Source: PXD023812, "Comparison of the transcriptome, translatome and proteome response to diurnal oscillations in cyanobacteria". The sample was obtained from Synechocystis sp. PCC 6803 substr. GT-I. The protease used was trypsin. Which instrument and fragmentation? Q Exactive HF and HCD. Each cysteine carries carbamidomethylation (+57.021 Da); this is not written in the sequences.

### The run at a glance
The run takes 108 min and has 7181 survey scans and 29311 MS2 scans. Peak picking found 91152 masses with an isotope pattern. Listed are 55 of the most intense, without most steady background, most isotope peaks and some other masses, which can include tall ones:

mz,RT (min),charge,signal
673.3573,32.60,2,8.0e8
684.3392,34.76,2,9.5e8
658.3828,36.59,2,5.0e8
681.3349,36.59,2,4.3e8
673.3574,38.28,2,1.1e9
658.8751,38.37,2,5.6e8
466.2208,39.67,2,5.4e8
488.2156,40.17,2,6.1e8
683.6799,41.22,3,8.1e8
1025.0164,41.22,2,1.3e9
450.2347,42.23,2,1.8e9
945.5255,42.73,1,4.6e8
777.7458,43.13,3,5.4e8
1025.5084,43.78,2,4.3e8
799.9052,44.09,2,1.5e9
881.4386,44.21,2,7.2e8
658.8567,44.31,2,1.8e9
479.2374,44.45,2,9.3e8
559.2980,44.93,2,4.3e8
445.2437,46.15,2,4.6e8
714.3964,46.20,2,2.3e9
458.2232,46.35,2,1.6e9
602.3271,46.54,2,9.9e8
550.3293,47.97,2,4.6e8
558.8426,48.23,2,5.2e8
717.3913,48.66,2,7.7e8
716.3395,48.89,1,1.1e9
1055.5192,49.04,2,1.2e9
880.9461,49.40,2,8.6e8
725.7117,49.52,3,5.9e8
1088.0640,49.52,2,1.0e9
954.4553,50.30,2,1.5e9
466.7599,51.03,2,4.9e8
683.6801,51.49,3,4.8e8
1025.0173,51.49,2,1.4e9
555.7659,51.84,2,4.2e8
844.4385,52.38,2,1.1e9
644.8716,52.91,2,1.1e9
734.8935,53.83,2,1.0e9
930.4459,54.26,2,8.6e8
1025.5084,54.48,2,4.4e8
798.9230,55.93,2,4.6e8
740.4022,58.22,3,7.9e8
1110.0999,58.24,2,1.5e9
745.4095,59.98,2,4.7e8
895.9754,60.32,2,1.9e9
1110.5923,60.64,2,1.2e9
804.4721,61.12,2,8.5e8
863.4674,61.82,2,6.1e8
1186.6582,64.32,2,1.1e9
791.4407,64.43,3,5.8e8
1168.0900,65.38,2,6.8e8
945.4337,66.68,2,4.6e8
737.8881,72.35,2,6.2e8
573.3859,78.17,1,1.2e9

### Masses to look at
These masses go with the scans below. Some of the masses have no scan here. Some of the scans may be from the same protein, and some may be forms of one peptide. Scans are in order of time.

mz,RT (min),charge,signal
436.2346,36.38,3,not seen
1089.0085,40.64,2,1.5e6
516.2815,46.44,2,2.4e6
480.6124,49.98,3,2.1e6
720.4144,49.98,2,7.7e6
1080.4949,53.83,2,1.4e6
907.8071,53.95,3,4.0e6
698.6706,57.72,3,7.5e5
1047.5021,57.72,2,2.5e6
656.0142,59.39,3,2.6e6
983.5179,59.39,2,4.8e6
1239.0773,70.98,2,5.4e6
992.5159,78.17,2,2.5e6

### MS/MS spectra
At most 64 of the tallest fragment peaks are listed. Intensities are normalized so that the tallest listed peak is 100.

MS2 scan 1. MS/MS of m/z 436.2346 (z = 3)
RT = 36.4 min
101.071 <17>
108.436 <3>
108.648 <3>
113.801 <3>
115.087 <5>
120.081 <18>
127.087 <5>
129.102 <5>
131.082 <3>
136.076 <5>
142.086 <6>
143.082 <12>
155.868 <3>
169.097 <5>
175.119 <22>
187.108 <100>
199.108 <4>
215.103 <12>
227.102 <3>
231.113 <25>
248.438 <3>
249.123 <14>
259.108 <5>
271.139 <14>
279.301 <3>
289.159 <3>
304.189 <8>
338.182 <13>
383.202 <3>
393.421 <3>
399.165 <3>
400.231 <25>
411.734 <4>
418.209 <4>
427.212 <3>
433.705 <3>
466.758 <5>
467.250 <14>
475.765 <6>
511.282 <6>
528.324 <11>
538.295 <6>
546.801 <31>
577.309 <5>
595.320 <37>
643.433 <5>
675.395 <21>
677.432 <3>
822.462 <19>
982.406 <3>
Peptide: DVAAQFFKPQR - confident
From: Slr0001 protein (slr0001, Q55660)
What each peak is: 101.07 is immonium Q; 115.09 is AA-CO internal; 120.08 is immonium F; 143.08 is AA internal; 175.12 is y_1+; 187.11 is a_2+; 215.10 is b_2+; 271.14 is AAQ internal; 383.20 is y_3-NH3+; 400.23 is y_3+; 411.73 is y_6++; 418.21 is AAQF internal; 467.25 is y_7-NH3++; 475.77 is y_7++; 511.28 is y_8++; 528.32 is y_4+; 546.80 is y_9++; 675.40 is y_5+; 822.46 is y_6+

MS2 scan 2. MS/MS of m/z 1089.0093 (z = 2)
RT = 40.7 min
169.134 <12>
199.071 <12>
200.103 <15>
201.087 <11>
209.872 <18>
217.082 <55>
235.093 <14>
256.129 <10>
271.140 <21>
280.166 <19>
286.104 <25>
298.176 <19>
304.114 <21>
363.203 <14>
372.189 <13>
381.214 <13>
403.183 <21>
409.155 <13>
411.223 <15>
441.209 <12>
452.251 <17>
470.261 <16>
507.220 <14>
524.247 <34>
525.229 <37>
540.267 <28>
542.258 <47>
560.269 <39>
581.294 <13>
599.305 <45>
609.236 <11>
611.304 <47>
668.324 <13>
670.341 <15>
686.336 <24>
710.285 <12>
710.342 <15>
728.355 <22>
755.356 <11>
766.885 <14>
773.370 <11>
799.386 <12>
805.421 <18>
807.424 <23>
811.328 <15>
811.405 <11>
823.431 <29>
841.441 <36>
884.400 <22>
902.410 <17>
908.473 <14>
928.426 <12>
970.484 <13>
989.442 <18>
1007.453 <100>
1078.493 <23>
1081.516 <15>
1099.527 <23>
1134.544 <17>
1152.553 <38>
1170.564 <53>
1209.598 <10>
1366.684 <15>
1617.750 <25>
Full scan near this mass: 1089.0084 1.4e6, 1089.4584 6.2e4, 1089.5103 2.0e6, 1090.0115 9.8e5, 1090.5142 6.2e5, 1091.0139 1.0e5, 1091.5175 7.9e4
Peptide: QAASTTPAIEEAPVTTAESSES - confident
From: Protein Thf1 (thf1, P73956)
What each peak is: 200.10 is b_2+; 201.09 is EA internal; 217.08 is y_2-H2O+; 235.09 is y_2+; 271.14 is b_3+; 280.17 is PVT-H2O internal; 298.18 is PVT internal; 304.11 is y_3-H2O+; 403.18 is TTAE internal; 409.16 is y_4+; 411.22 is PAIE internal; 441.21 is b_5-H2O+; 470.26 is PVTTA internal; 540.27 is PAIEE internal; 542.26 is b_6-H2O+; 560.27 is b_6+; 599.31 is PVTTAE internal; 609.24 is y_6+; 611.30 is PAIEEA internal; 710.29 is y_7+; 710.34 is b_8-H2O+; 728.36 is b_8+; 811.33 is y_8+; 823.43 is b_9-H2O+; 841.44 is b_9+; 970.48 is b_10+; 989.44 is y_10-H2O+; 1007.45 is y_10+; 1078.49 is y_11+; 1081.52 is b_11-H2O+; 1099.53 is b_11+; 1152.55 is b_12-H2O+; 1170.56 is b_12+; 1366.68 is b_14+; 1617.75 is y_16+

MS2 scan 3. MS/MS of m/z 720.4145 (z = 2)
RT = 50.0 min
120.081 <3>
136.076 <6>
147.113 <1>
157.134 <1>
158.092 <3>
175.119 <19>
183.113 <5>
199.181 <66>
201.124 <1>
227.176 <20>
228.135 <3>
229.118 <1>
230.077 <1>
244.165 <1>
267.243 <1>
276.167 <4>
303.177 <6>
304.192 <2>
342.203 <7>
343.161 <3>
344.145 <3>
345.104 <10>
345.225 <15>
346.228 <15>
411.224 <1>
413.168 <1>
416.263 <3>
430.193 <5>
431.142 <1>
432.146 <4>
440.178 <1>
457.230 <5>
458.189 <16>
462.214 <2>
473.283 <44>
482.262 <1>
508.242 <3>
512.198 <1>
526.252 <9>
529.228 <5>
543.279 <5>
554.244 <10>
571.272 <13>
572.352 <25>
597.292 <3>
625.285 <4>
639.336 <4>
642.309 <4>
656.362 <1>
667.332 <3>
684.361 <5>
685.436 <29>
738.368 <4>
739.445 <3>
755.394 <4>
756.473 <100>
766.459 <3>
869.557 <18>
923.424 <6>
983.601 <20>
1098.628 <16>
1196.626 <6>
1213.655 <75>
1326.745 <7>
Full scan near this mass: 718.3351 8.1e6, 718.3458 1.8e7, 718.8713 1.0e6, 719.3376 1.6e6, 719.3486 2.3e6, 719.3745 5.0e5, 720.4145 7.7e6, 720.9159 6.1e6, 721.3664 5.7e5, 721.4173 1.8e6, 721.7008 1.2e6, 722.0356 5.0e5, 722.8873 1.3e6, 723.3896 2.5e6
Peptide: IIDDNIALVGLQR - confident
From: Nitrate import ATP-binding protein NrtC (nrtC, P73450)
What each peak is: 158.09 is y_1-NH3+; 175.12 is y_1+; 199.18 is a_2+; 201.12 is ID-CO internal; 227.18 is b_2+; 228.14 is NI internal; 229.12 is ID internal; 230.08 is DN internal; 303.18 is y_2+; 342.20 is b_3+; 343.16 is DNI internal; 344.15 is IDD internal; 345.10 is DDN internal; 416.26 is y_3+; 457.23 is b_4+; 458.19 is IDDN internal; 473.28 is y_4+; 543.28 is a_5+; 554.24 is b_5-NH3+; 571.27 is b_5+; 572.35 is y_5+; 656.36 is a_6+; 667.33 is b_6-NH3+; 684.36 is b_6+; 685.44 is y_6+; 738.37 is b_7-NH3+; 739.45 is y_7-NH3+; 755.39 is b_7+; 756.47 is y_7+; 869.56 is y_8+; 983.60 is y_9+; 1098.63 is y_10+; 1196.63 is y_11-NH3+; 1213.66 is y_11+; 1326.75 is y_12+

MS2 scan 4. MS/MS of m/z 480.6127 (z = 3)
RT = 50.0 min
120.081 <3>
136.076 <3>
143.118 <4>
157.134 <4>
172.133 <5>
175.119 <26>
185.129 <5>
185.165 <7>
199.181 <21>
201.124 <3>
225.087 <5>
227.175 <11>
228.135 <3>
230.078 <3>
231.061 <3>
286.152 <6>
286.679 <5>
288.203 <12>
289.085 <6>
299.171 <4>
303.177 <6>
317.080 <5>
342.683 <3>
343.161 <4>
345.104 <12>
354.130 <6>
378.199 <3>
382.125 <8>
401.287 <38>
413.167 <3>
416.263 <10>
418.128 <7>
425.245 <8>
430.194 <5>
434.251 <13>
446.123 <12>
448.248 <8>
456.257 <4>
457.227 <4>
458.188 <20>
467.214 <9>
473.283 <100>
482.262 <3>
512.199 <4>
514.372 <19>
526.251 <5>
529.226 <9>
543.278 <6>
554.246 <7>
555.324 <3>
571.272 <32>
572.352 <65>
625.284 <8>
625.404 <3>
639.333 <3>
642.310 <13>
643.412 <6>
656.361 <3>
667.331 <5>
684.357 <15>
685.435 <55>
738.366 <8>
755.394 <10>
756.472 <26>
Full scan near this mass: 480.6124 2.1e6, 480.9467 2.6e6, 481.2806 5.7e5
The same neutral mass as scan 3, in a different charge state and at about the same time. The peaks in common include that scan's b_7+, y_1+, y_2+, y_3+, y_4+, y_5+, y_6+ and y_7+.
Peptide: IIDDNIALVGLQR - confident
From: Nitrate import ATP-binding protein NrtC (nrtC, P73450)
What each peak is: 157.13 is IA-CO internal; 175.12 is y_1+; 185.13 is IA internal; 199.18 is a_2+; 227.18 is b_2+; 228.14 is NI internal; 230.08 is DN internal; 231.06 is DD internal; 286.15 is y_2-NH3+; 286.68 is y_5++; 299.17 is NIA internal; 303.18 is y_2+; 343.16 is DNI internal; 345.10 is DDN internal; 416.26 is y_3+; 456.26 is y_4-NH3+; 457.23 is b_4+; 458.19 is IDDN internal; 473.28 is y_4+; 543.28 is a_5+; 554.25 is b_5-NH3+; 555.32 is y_5-NH3+; 571.27 is b_5+; 572.35 is y_5+; 656.36 is a_6+; 667.33 is b_6-NH3+; 684.36 is b_6+; 685.44 is y_6+; 738.37 is b_7-NH3+; 755.39 is b_7+; 756.47 is y_7+

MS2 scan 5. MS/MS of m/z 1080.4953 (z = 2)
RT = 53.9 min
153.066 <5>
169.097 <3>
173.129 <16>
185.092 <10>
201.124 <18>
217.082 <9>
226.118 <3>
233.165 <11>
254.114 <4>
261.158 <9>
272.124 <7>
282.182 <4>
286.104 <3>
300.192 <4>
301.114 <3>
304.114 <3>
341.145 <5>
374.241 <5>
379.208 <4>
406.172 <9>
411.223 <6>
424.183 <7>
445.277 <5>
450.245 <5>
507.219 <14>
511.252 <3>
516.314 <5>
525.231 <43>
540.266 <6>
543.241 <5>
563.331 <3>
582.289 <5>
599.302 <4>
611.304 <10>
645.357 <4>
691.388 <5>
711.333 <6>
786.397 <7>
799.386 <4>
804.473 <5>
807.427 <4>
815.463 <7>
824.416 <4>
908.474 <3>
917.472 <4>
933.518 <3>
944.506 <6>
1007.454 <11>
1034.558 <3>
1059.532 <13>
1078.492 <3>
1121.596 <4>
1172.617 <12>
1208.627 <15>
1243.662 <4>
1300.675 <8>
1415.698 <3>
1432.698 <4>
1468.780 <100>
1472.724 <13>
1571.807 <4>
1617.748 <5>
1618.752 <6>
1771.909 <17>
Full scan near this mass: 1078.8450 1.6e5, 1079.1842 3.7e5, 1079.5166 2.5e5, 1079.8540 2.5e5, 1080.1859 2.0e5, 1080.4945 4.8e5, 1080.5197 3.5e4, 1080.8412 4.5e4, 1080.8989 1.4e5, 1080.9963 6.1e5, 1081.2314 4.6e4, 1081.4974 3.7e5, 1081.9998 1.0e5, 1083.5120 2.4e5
Compared with scan 2, the neutral mass is about 17.03 Da lighter. The peaks in common include that scan's y_10+, y_11+ and y_16+. Shifted by that mass: scan 2's b_3+ to 254.11, b_6+ to 543.24, b_8+ to 711.33, b_9+ to 824.42.
Peptide: [-17.0265]-QAASTTPAIEEAPVTTAESSES - fairly confident
From: Protein Thf1 (thf1, P73956)
What each peak is: 217.08 is y_2-H2O+; 226.12 is a_3+; 254.11 is b_3+; 282.18 is PAI internal; 304.11 is y_3-H2O+; 341.15 is b_4+; 411.22 is PAIE internal; 424.18 is b_5-H2O+; 525.23 is b_6-H2O+; 540.27 is PAIEE internal; 543.24 is b_6+; 599.30 is PVTTAE internal; 611.30 is PAIEEA internal; 711.33 is b_8+; 824.42 is b_9+; 1007.45 is y_10+; 1078.49 is y_11+; 1432.70 is b_15-H2O+; 1617.75 is y_16+; 1618.75 is y_16+ M+1

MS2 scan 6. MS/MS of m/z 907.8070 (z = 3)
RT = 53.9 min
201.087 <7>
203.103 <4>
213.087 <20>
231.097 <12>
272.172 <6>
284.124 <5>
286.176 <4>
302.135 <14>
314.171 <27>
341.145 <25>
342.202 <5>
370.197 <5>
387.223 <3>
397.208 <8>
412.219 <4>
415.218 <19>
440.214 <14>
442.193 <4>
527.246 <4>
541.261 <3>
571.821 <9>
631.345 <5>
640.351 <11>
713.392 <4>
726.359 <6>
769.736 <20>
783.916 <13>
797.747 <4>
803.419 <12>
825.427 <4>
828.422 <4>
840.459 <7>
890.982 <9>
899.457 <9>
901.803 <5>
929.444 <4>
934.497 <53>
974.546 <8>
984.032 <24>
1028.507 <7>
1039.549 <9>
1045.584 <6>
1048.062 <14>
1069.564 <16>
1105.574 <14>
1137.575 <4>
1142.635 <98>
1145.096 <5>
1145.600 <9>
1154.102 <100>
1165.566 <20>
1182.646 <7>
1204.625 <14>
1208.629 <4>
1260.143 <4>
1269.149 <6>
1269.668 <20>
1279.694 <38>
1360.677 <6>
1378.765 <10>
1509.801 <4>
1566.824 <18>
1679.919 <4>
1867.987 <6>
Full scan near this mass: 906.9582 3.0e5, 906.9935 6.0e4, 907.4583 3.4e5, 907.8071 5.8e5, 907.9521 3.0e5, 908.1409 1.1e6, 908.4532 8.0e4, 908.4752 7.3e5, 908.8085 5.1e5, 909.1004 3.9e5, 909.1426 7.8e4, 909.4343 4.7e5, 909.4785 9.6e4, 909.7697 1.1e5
Peptide: LAETPDQVSTLGMVHPASMQNLLLR - confident
From: Nitrate import ATP-binding protein NrtC (nrtC, P73450)
What each peak is: 201.09 is AE internal; 203.10 is ET-CO internal; 213.09 is PD internal; 231.10 is ET internal; 284.12 is AET-H2O internal; 286.18 is a_3+; 302.14 is AET internal; 314.17 is b_3+; 341.15 is PDQ internal; 387.22 is a_4+; 397.21 is b_4-H2O+; 415.22 is b_4+; 440.21 is PDQV internal; 442.19 is TPDQ internal; 527.25 is PDQVS internal; 571.82 is y_10++; 631.35 is y_11-H2O++; 640.35 is y_11++; 783.92 is y_14++; 803.42 is y_22+++; 840.46 is y_15++; 890.98 is y_16++; 901.80 is p-H2O+++; 934.50 is y_17++; 974.55 is y_8+; 984.03 is y_18++; 1039.55 is y_19-NH3++; 1045.58 is y_9+; 1048.06 is y_19++; 1105.57 is y_20++; 1137.58 is b_11-H2O+; 1142.64 is y_10+; 1145.10 is y_21-H2O++; 1145.60 is y_21-H2O++ M+1; 1154.10 is y_21++; 1204.63 is y_22++; 1260.14 is y_23-H2O++; 1269.15 is y_23++; 1279.69 is y_11+; 1378.77 is y_12+; 1509.80 is y_13+; 1566.82 is y_14+; 1679.92 is y_15+; 1867.99 is y_17+

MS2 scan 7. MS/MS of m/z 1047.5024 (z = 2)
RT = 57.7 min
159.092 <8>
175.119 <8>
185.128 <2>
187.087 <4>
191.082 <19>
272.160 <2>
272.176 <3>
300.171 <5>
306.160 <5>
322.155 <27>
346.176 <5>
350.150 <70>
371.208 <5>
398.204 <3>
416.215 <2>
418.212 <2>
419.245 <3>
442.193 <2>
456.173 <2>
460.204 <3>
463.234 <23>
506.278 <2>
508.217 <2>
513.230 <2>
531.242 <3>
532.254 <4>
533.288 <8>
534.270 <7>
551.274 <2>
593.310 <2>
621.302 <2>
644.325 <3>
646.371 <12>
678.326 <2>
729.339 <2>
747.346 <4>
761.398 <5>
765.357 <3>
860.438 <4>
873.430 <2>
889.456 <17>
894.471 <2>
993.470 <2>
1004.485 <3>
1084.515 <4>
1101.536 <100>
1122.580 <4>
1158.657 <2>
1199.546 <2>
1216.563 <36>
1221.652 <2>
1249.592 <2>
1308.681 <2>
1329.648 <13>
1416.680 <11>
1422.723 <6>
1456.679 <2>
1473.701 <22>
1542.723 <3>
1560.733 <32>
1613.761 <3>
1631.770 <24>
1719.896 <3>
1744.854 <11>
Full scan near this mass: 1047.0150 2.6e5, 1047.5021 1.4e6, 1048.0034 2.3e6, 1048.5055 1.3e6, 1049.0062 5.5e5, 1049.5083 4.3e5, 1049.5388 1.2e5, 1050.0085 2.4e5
Peptide: YWLASGSIDPDQDINLMR - confident
From: Nitrate import ATP-binding protein NrtC (nrtC, P73450)
What each peak is: 159.09 is immonium W; 175.12 is y_1+; 185.13 is LA internal; 272.16 is LAS internal; 272.18 is WL-CO internal; 300.17 is WL internal; 306.16 is y_2+; 322.16 is a_2+; 350.15 is b_2+; 371.21 is WLA internal; 419.25 is y_3+; 456.17 is DPDQ internal; 463.23 is b_3+; 506.28 is a_4+; 533.29 is y_4+; 534.27 is b_4+; 551.27 is y_9++; 593.31 is a_5+; 621.30 is b_5+; 646.37 is y_5+; 678.33 is b_6+; 747.35 is b_7-H2O+; 761.40 is y_6+; 765.36 is b_7+; 860.44 is b_8-H2O+; 889.46 is y_7+; 993.47 is b_9+; 1004.49 is y_8+; 1084.52 is y_9-NH3+; 1101.54 is y_9+; 1199.55 is y_10-NH3+; 1216.56 is y_10+; 1329.65 is y_11+; 1416.68 is y_12+; 1456.68 is y_13-NH3+; 1473.70 is y_13+; 1542.72 is y_14-H2O+; 1560.73 is y_14+; 1613.76 is y_15-H2O+; 1631.77 is y_15+; 1744.85 is y_16+

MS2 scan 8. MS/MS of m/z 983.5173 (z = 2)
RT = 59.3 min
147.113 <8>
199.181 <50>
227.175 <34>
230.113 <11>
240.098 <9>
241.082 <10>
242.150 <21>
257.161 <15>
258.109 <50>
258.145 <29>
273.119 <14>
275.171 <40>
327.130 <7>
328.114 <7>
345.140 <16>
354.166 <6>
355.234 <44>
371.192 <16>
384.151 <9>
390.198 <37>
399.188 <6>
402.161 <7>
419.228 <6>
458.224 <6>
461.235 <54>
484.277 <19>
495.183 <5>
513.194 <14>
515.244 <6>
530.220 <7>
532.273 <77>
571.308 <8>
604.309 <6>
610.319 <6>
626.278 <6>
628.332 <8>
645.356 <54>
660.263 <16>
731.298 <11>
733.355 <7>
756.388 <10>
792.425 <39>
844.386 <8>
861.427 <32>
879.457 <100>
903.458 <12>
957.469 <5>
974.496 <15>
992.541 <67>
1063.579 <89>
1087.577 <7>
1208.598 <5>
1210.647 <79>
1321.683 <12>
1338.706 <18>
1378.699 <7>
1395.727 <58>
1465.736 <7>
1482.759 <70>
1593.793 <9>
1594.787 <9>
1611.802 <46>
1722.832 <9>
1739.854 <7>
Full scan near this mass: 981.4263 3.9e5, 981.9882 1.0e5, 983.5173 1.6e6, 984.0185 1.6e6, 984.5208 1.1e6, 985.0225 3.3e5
Peptide: LLQESGQFALSFLAADQK - confident
From: Slr0001 protein (slr0001, Q55660)
What each peak is: 147.11 is y_1+; 199.18 is a_2+; 227.18 is b_2+; 230.11 is QE-CO internal; 240.10 is QE-H2O internal; 242.15 is LQ internal; 257.16 is y_2-H2O+; 258.11 is QE internal; 258.15 is y_2-NH3+; 273.12 is SGQ internal; 275.17 is y_2+; 327.13 is QES-H2O internal; 345.14 is QES internal; 355.23 is b_3+; 371.19 is LQE internal; 390.20 is y_3+; 402.16 is QESG internal; 419.23 is FALS internal; 458.22 is LQES internal; 461.24 is y_4+; 484.28 is b_4+; 515.24 is y_5-NH3+; 532.27 is y_5+; 571.31 is b_5+; 610.32 is b_6-H2O+; 628.33 is b_6+; 645.36 is y_6+; 756.39 is b_7+; 792.43 is y_7+; 861.43 is y_16-H2O++; 879.46 is y_8+; 903.46 is b_8+; 957.47 is b_9-NH3+; 974.50 is b_9+; 992.54 is y_9+; 1063.58 is y_10+; 1087.58 is b_10+; 1210.65 is y_11+; 1321.68 is b_12+; 1338.71 is y_12+; 1378.70 is y_13-NH3+; 1395.73 is y_13+; 1465.74 is y_14-NH3+; 1482.76 is y_14+; 1593.79 is y_15-H2O+; 1594.79 is y_15-NH3+; 1611.80 is y_15+; 1722.83 is y_16-NH3+; 1739.85 is y_16+

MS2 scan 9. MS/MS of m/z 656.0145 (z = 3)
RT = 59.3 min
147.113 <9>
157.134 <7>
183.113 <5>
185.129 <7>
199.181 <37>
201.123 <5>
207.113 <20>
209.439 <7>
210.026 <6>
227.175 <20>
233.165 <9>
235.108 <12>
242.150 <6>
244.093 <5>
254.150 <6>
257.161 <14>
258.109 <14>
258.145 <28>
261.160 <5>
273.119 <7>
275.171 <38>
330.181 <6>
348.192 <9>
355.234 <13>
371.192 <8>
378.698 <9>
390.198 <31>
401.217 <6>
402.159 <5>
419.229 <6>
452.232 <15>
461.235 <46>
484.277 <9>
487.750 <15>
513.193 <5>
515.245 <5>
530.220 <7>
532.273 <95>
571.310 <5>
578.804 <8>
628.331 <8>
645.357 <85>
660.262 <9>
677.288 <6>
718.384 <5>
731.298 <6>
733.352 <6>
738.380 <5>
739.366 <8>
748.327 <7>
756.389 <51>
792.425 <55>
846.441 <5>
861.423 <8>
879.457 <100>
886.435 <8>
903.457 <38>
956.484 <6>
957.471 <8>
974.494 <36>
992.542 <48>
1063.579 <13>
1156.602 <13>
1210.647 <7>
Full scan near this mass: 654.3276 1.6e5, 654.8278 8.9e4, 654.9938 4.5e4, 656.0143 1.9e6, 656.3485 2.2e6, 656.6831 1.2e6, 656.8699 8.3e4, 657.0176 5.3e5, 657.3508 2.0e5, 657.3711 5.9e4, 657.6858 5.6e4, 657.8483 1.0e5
Same neutral mass as scan 8, in a different charge state and at about the same time. Shared peaks include scan 8's y_4+, y_5+, y_6+, y_7+, y_8+, y_9+, y_10+ and y_11+.
Peptide: LLQESGQFALSFLAADQK - confident
From: Slr0001 protein (slr0001, Q55660)
What each peak is: 147.11 is y_1+; 157.13 is AL-CO internal; 183.11 is LS-H2O internal; 185.13 is AL internal; 199.18 is a_2+; 201.12 is LS internal; 207.11 is SF-CO internal; 227.18 is b_2+; 233.17 is FL-CO internal; 235.11 is SF internal; 242.15 is LQ internal; 244.09 is DQ internal; 257.16 is y_2-H2O+; 258.11 is QE internal; 258.15 is y_2-NH3+; 261.16 is FL internal; 273.12 is SGQ internal; 275.17 is y_2+; 330.18 is LSF-H2O internal; 348.19 is LSF internal; 355.23 is b_3+; 371.19 is LQE internal; 390.20 is y_3+; 402.16 is QESG internal; 419.23 is FALS internal; 461.24 is y_4+; 484.28 is b_4+; 515.25 is y_5-NH3+; 532.27 is y_5+; 571.31 is b_5+; 628.33 is b_6+; 645.36 is y_6+; 738.38 is b_7-H2O+; 739.37 is b_7-NH3+; 756.39 is b_7+; 792.43 is y_7+; 861.42 is y_16-H2O++; 879.46 is y_8+; 886.44 is b_8-NH3+; 903.46 is b_8+; 956.48 is b_9-H2O+; 957.47 is b_9-NH3+; 974.49 is b_9+; 992.54 is y_9+; 1063.58 is y_10+; 1156.60 is b_11-H2O+; 1210.65 is y_11+

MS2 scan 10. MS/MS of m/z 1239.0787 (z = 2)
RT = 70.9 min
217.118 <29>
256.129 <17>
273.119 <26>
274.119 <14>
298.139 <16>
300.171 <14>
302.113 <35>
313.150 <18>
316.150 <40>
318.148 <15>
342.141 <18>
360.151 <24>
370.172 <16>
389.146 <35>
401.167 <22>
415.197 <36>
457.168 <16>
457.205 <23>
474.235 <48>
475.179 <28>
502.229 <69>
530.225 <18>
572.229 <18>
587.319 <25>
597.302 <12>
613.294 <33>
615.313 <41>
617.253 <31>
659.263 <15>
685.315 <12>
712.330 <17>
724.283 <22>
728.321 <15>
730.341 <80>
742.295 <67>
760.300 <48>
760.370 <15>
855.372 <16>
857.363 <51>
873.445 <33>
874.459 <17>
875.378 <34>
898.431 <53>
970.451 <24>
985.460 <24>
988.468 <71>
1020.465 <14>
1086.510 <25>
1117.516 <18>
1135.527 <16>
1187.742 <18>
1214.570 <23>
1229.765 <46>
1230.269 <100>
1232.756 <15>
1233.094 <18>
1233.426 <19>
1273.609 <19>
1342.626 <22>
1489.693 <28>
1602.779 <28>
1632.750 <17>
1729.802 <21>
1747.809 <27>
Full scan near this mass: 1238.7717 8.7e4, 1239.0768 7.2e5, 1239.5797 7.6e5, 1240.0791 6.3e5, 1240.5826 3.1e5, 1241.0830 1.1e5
Peptide: DIPSGM[+15.9949]LVLDDWLYFSNTGMGK as its M+2 isotope - doubtful / DIPSGM[+15.9949]LVLDDWLYFSN[+0.9840]TGMGK as its M+1 isotope - doubtful
The extra dalton could be deamidation or an isotope peak.
From: Slr2004 protein (slr2004, P73837), if the peptide is right
What each peak is, assuming the first: 318.15 is y_3-NH3+; 617.25 is b_6+; 712.33 is b_7-H2O+; 730.34 is b_7+; 1117.52 is y_10+

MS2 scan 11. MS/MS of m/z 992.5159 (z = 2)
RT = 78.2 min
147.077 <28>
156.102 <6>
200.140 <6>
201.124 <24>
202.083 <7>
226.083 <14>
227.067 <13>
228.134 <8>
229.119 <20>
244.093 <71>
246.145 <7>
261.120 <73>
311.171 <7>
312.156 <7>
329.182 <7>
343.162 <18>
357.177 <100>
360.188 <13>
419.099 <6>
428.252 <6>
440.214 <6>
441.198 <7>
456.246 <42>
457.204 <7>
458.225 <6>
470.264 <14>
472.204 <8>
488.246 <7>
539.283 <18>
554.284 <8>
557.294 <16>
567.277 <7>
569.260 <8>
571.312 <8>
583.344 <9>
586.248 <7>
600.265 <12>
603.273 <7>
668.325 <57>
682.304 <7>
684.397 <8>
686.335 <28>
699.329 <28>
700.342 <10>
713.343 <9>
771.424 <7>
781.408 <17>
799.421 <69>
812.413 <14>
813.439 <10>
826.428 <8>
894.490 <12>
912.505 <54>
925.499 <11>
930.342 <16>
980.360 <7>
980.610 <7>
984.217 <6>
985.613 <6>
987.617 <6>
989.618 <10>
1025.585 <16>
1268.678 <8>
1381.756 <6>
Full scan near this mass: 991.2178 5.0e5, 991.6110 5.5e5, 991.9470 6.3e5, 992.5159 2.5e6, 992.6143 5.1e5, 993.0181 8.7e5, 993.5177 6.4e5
Peptide: DIQVTEILIDQIDQVNQ - confident
From: Nitrate import ATP-binding protein NrtC (nrtC, P73450)
What each peak is: 147.08 is y_1+; 200.14 is QV-CO internal; 201.12 is a_2+; 228.13 is QV internal; 229.12 is b_2+; 244.09 is y_2-NH3+; 261.12 is y_2+; 329.18 is a_3+; 343.16 is y_3-NH3+; 357.18 is b_3+; 360.19 is y_3+; 428.25 is a_4+; 456.25 is b_4+; 457.20 is DQVN internal; 458.23 is QVTE internal; 470.26 is LIDQ internal; 472.20 is DQID internal; 488.25 is y_4+; 539.28 is b_5-H2O+; 557.29 is b_5+; 586.25 is y_5-NH3+; 603.27 is y_5+; 668.33 is b_6-H2O+; 686.34 is b_6+; 699.33 is y_6-NH3+; 771.42 is a_7+; 781.41 is b_7-H2O+; 799.42 is b_7+; 894.49 is b_8-H2O+; 912.51 is b_8+; 1025.59 is b_9+; 1268.68 is b_11+; 1381.76 is b_12+

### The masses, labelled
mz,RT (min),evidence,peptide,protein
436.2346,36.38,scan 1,DVAAQFFKPQR,Slr0001 protein (Q55660)
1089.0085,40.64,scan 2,QAASTTPAIEEAPVTTAESSES,thf1
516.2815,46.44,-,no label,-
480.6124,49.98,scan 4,IIDDNIALVGLQR,nrtC
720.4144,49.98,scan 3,IIDDNIALVGLQR,nrtC
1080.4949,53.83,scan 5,[-17.0265]-QAASTTPAIEEAPVTTAESSES,thf1
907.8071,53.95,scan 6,LAETPDQVSTLGMVHPASMQNLLLR,nrtC
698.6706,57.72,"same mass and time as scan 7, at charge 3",YWLASGSIDPDQDINLMR,nrtC
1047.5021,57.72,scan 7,YWLASGSIDPDQDINLMR,nrtC
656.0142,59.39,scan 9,LLQESGQFALSFLAADQK,Slr0001 protein (Q55660)
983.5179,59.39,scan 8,LLQESGQFALSFLAADQK,Slr0001 protein (Q55660)
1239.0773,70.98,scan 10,DIPSGM[+15.9949]LVLDDWLYFSNTGMGK as its M+2 isotope (only a guess),"Slr2004 protein (P73837), if the peptide is right"
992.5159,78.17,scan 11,DIQVTEILIDQIDQVNQ,nrtC

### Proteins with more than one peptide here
- Scans 1, 8 and 9: 2 peptides of Slr0001 protein (slr0001, Q55660). These scans cover residues 60-88 of its 160 residues.
- Scans 3, 4, 6, 7 and 11: 4 peptides of Nitrate import ATP-binding protein NrtC (nrtC, P73450). These scans cover residues 118-130, 392-434 and 654-670 of its 670 residues.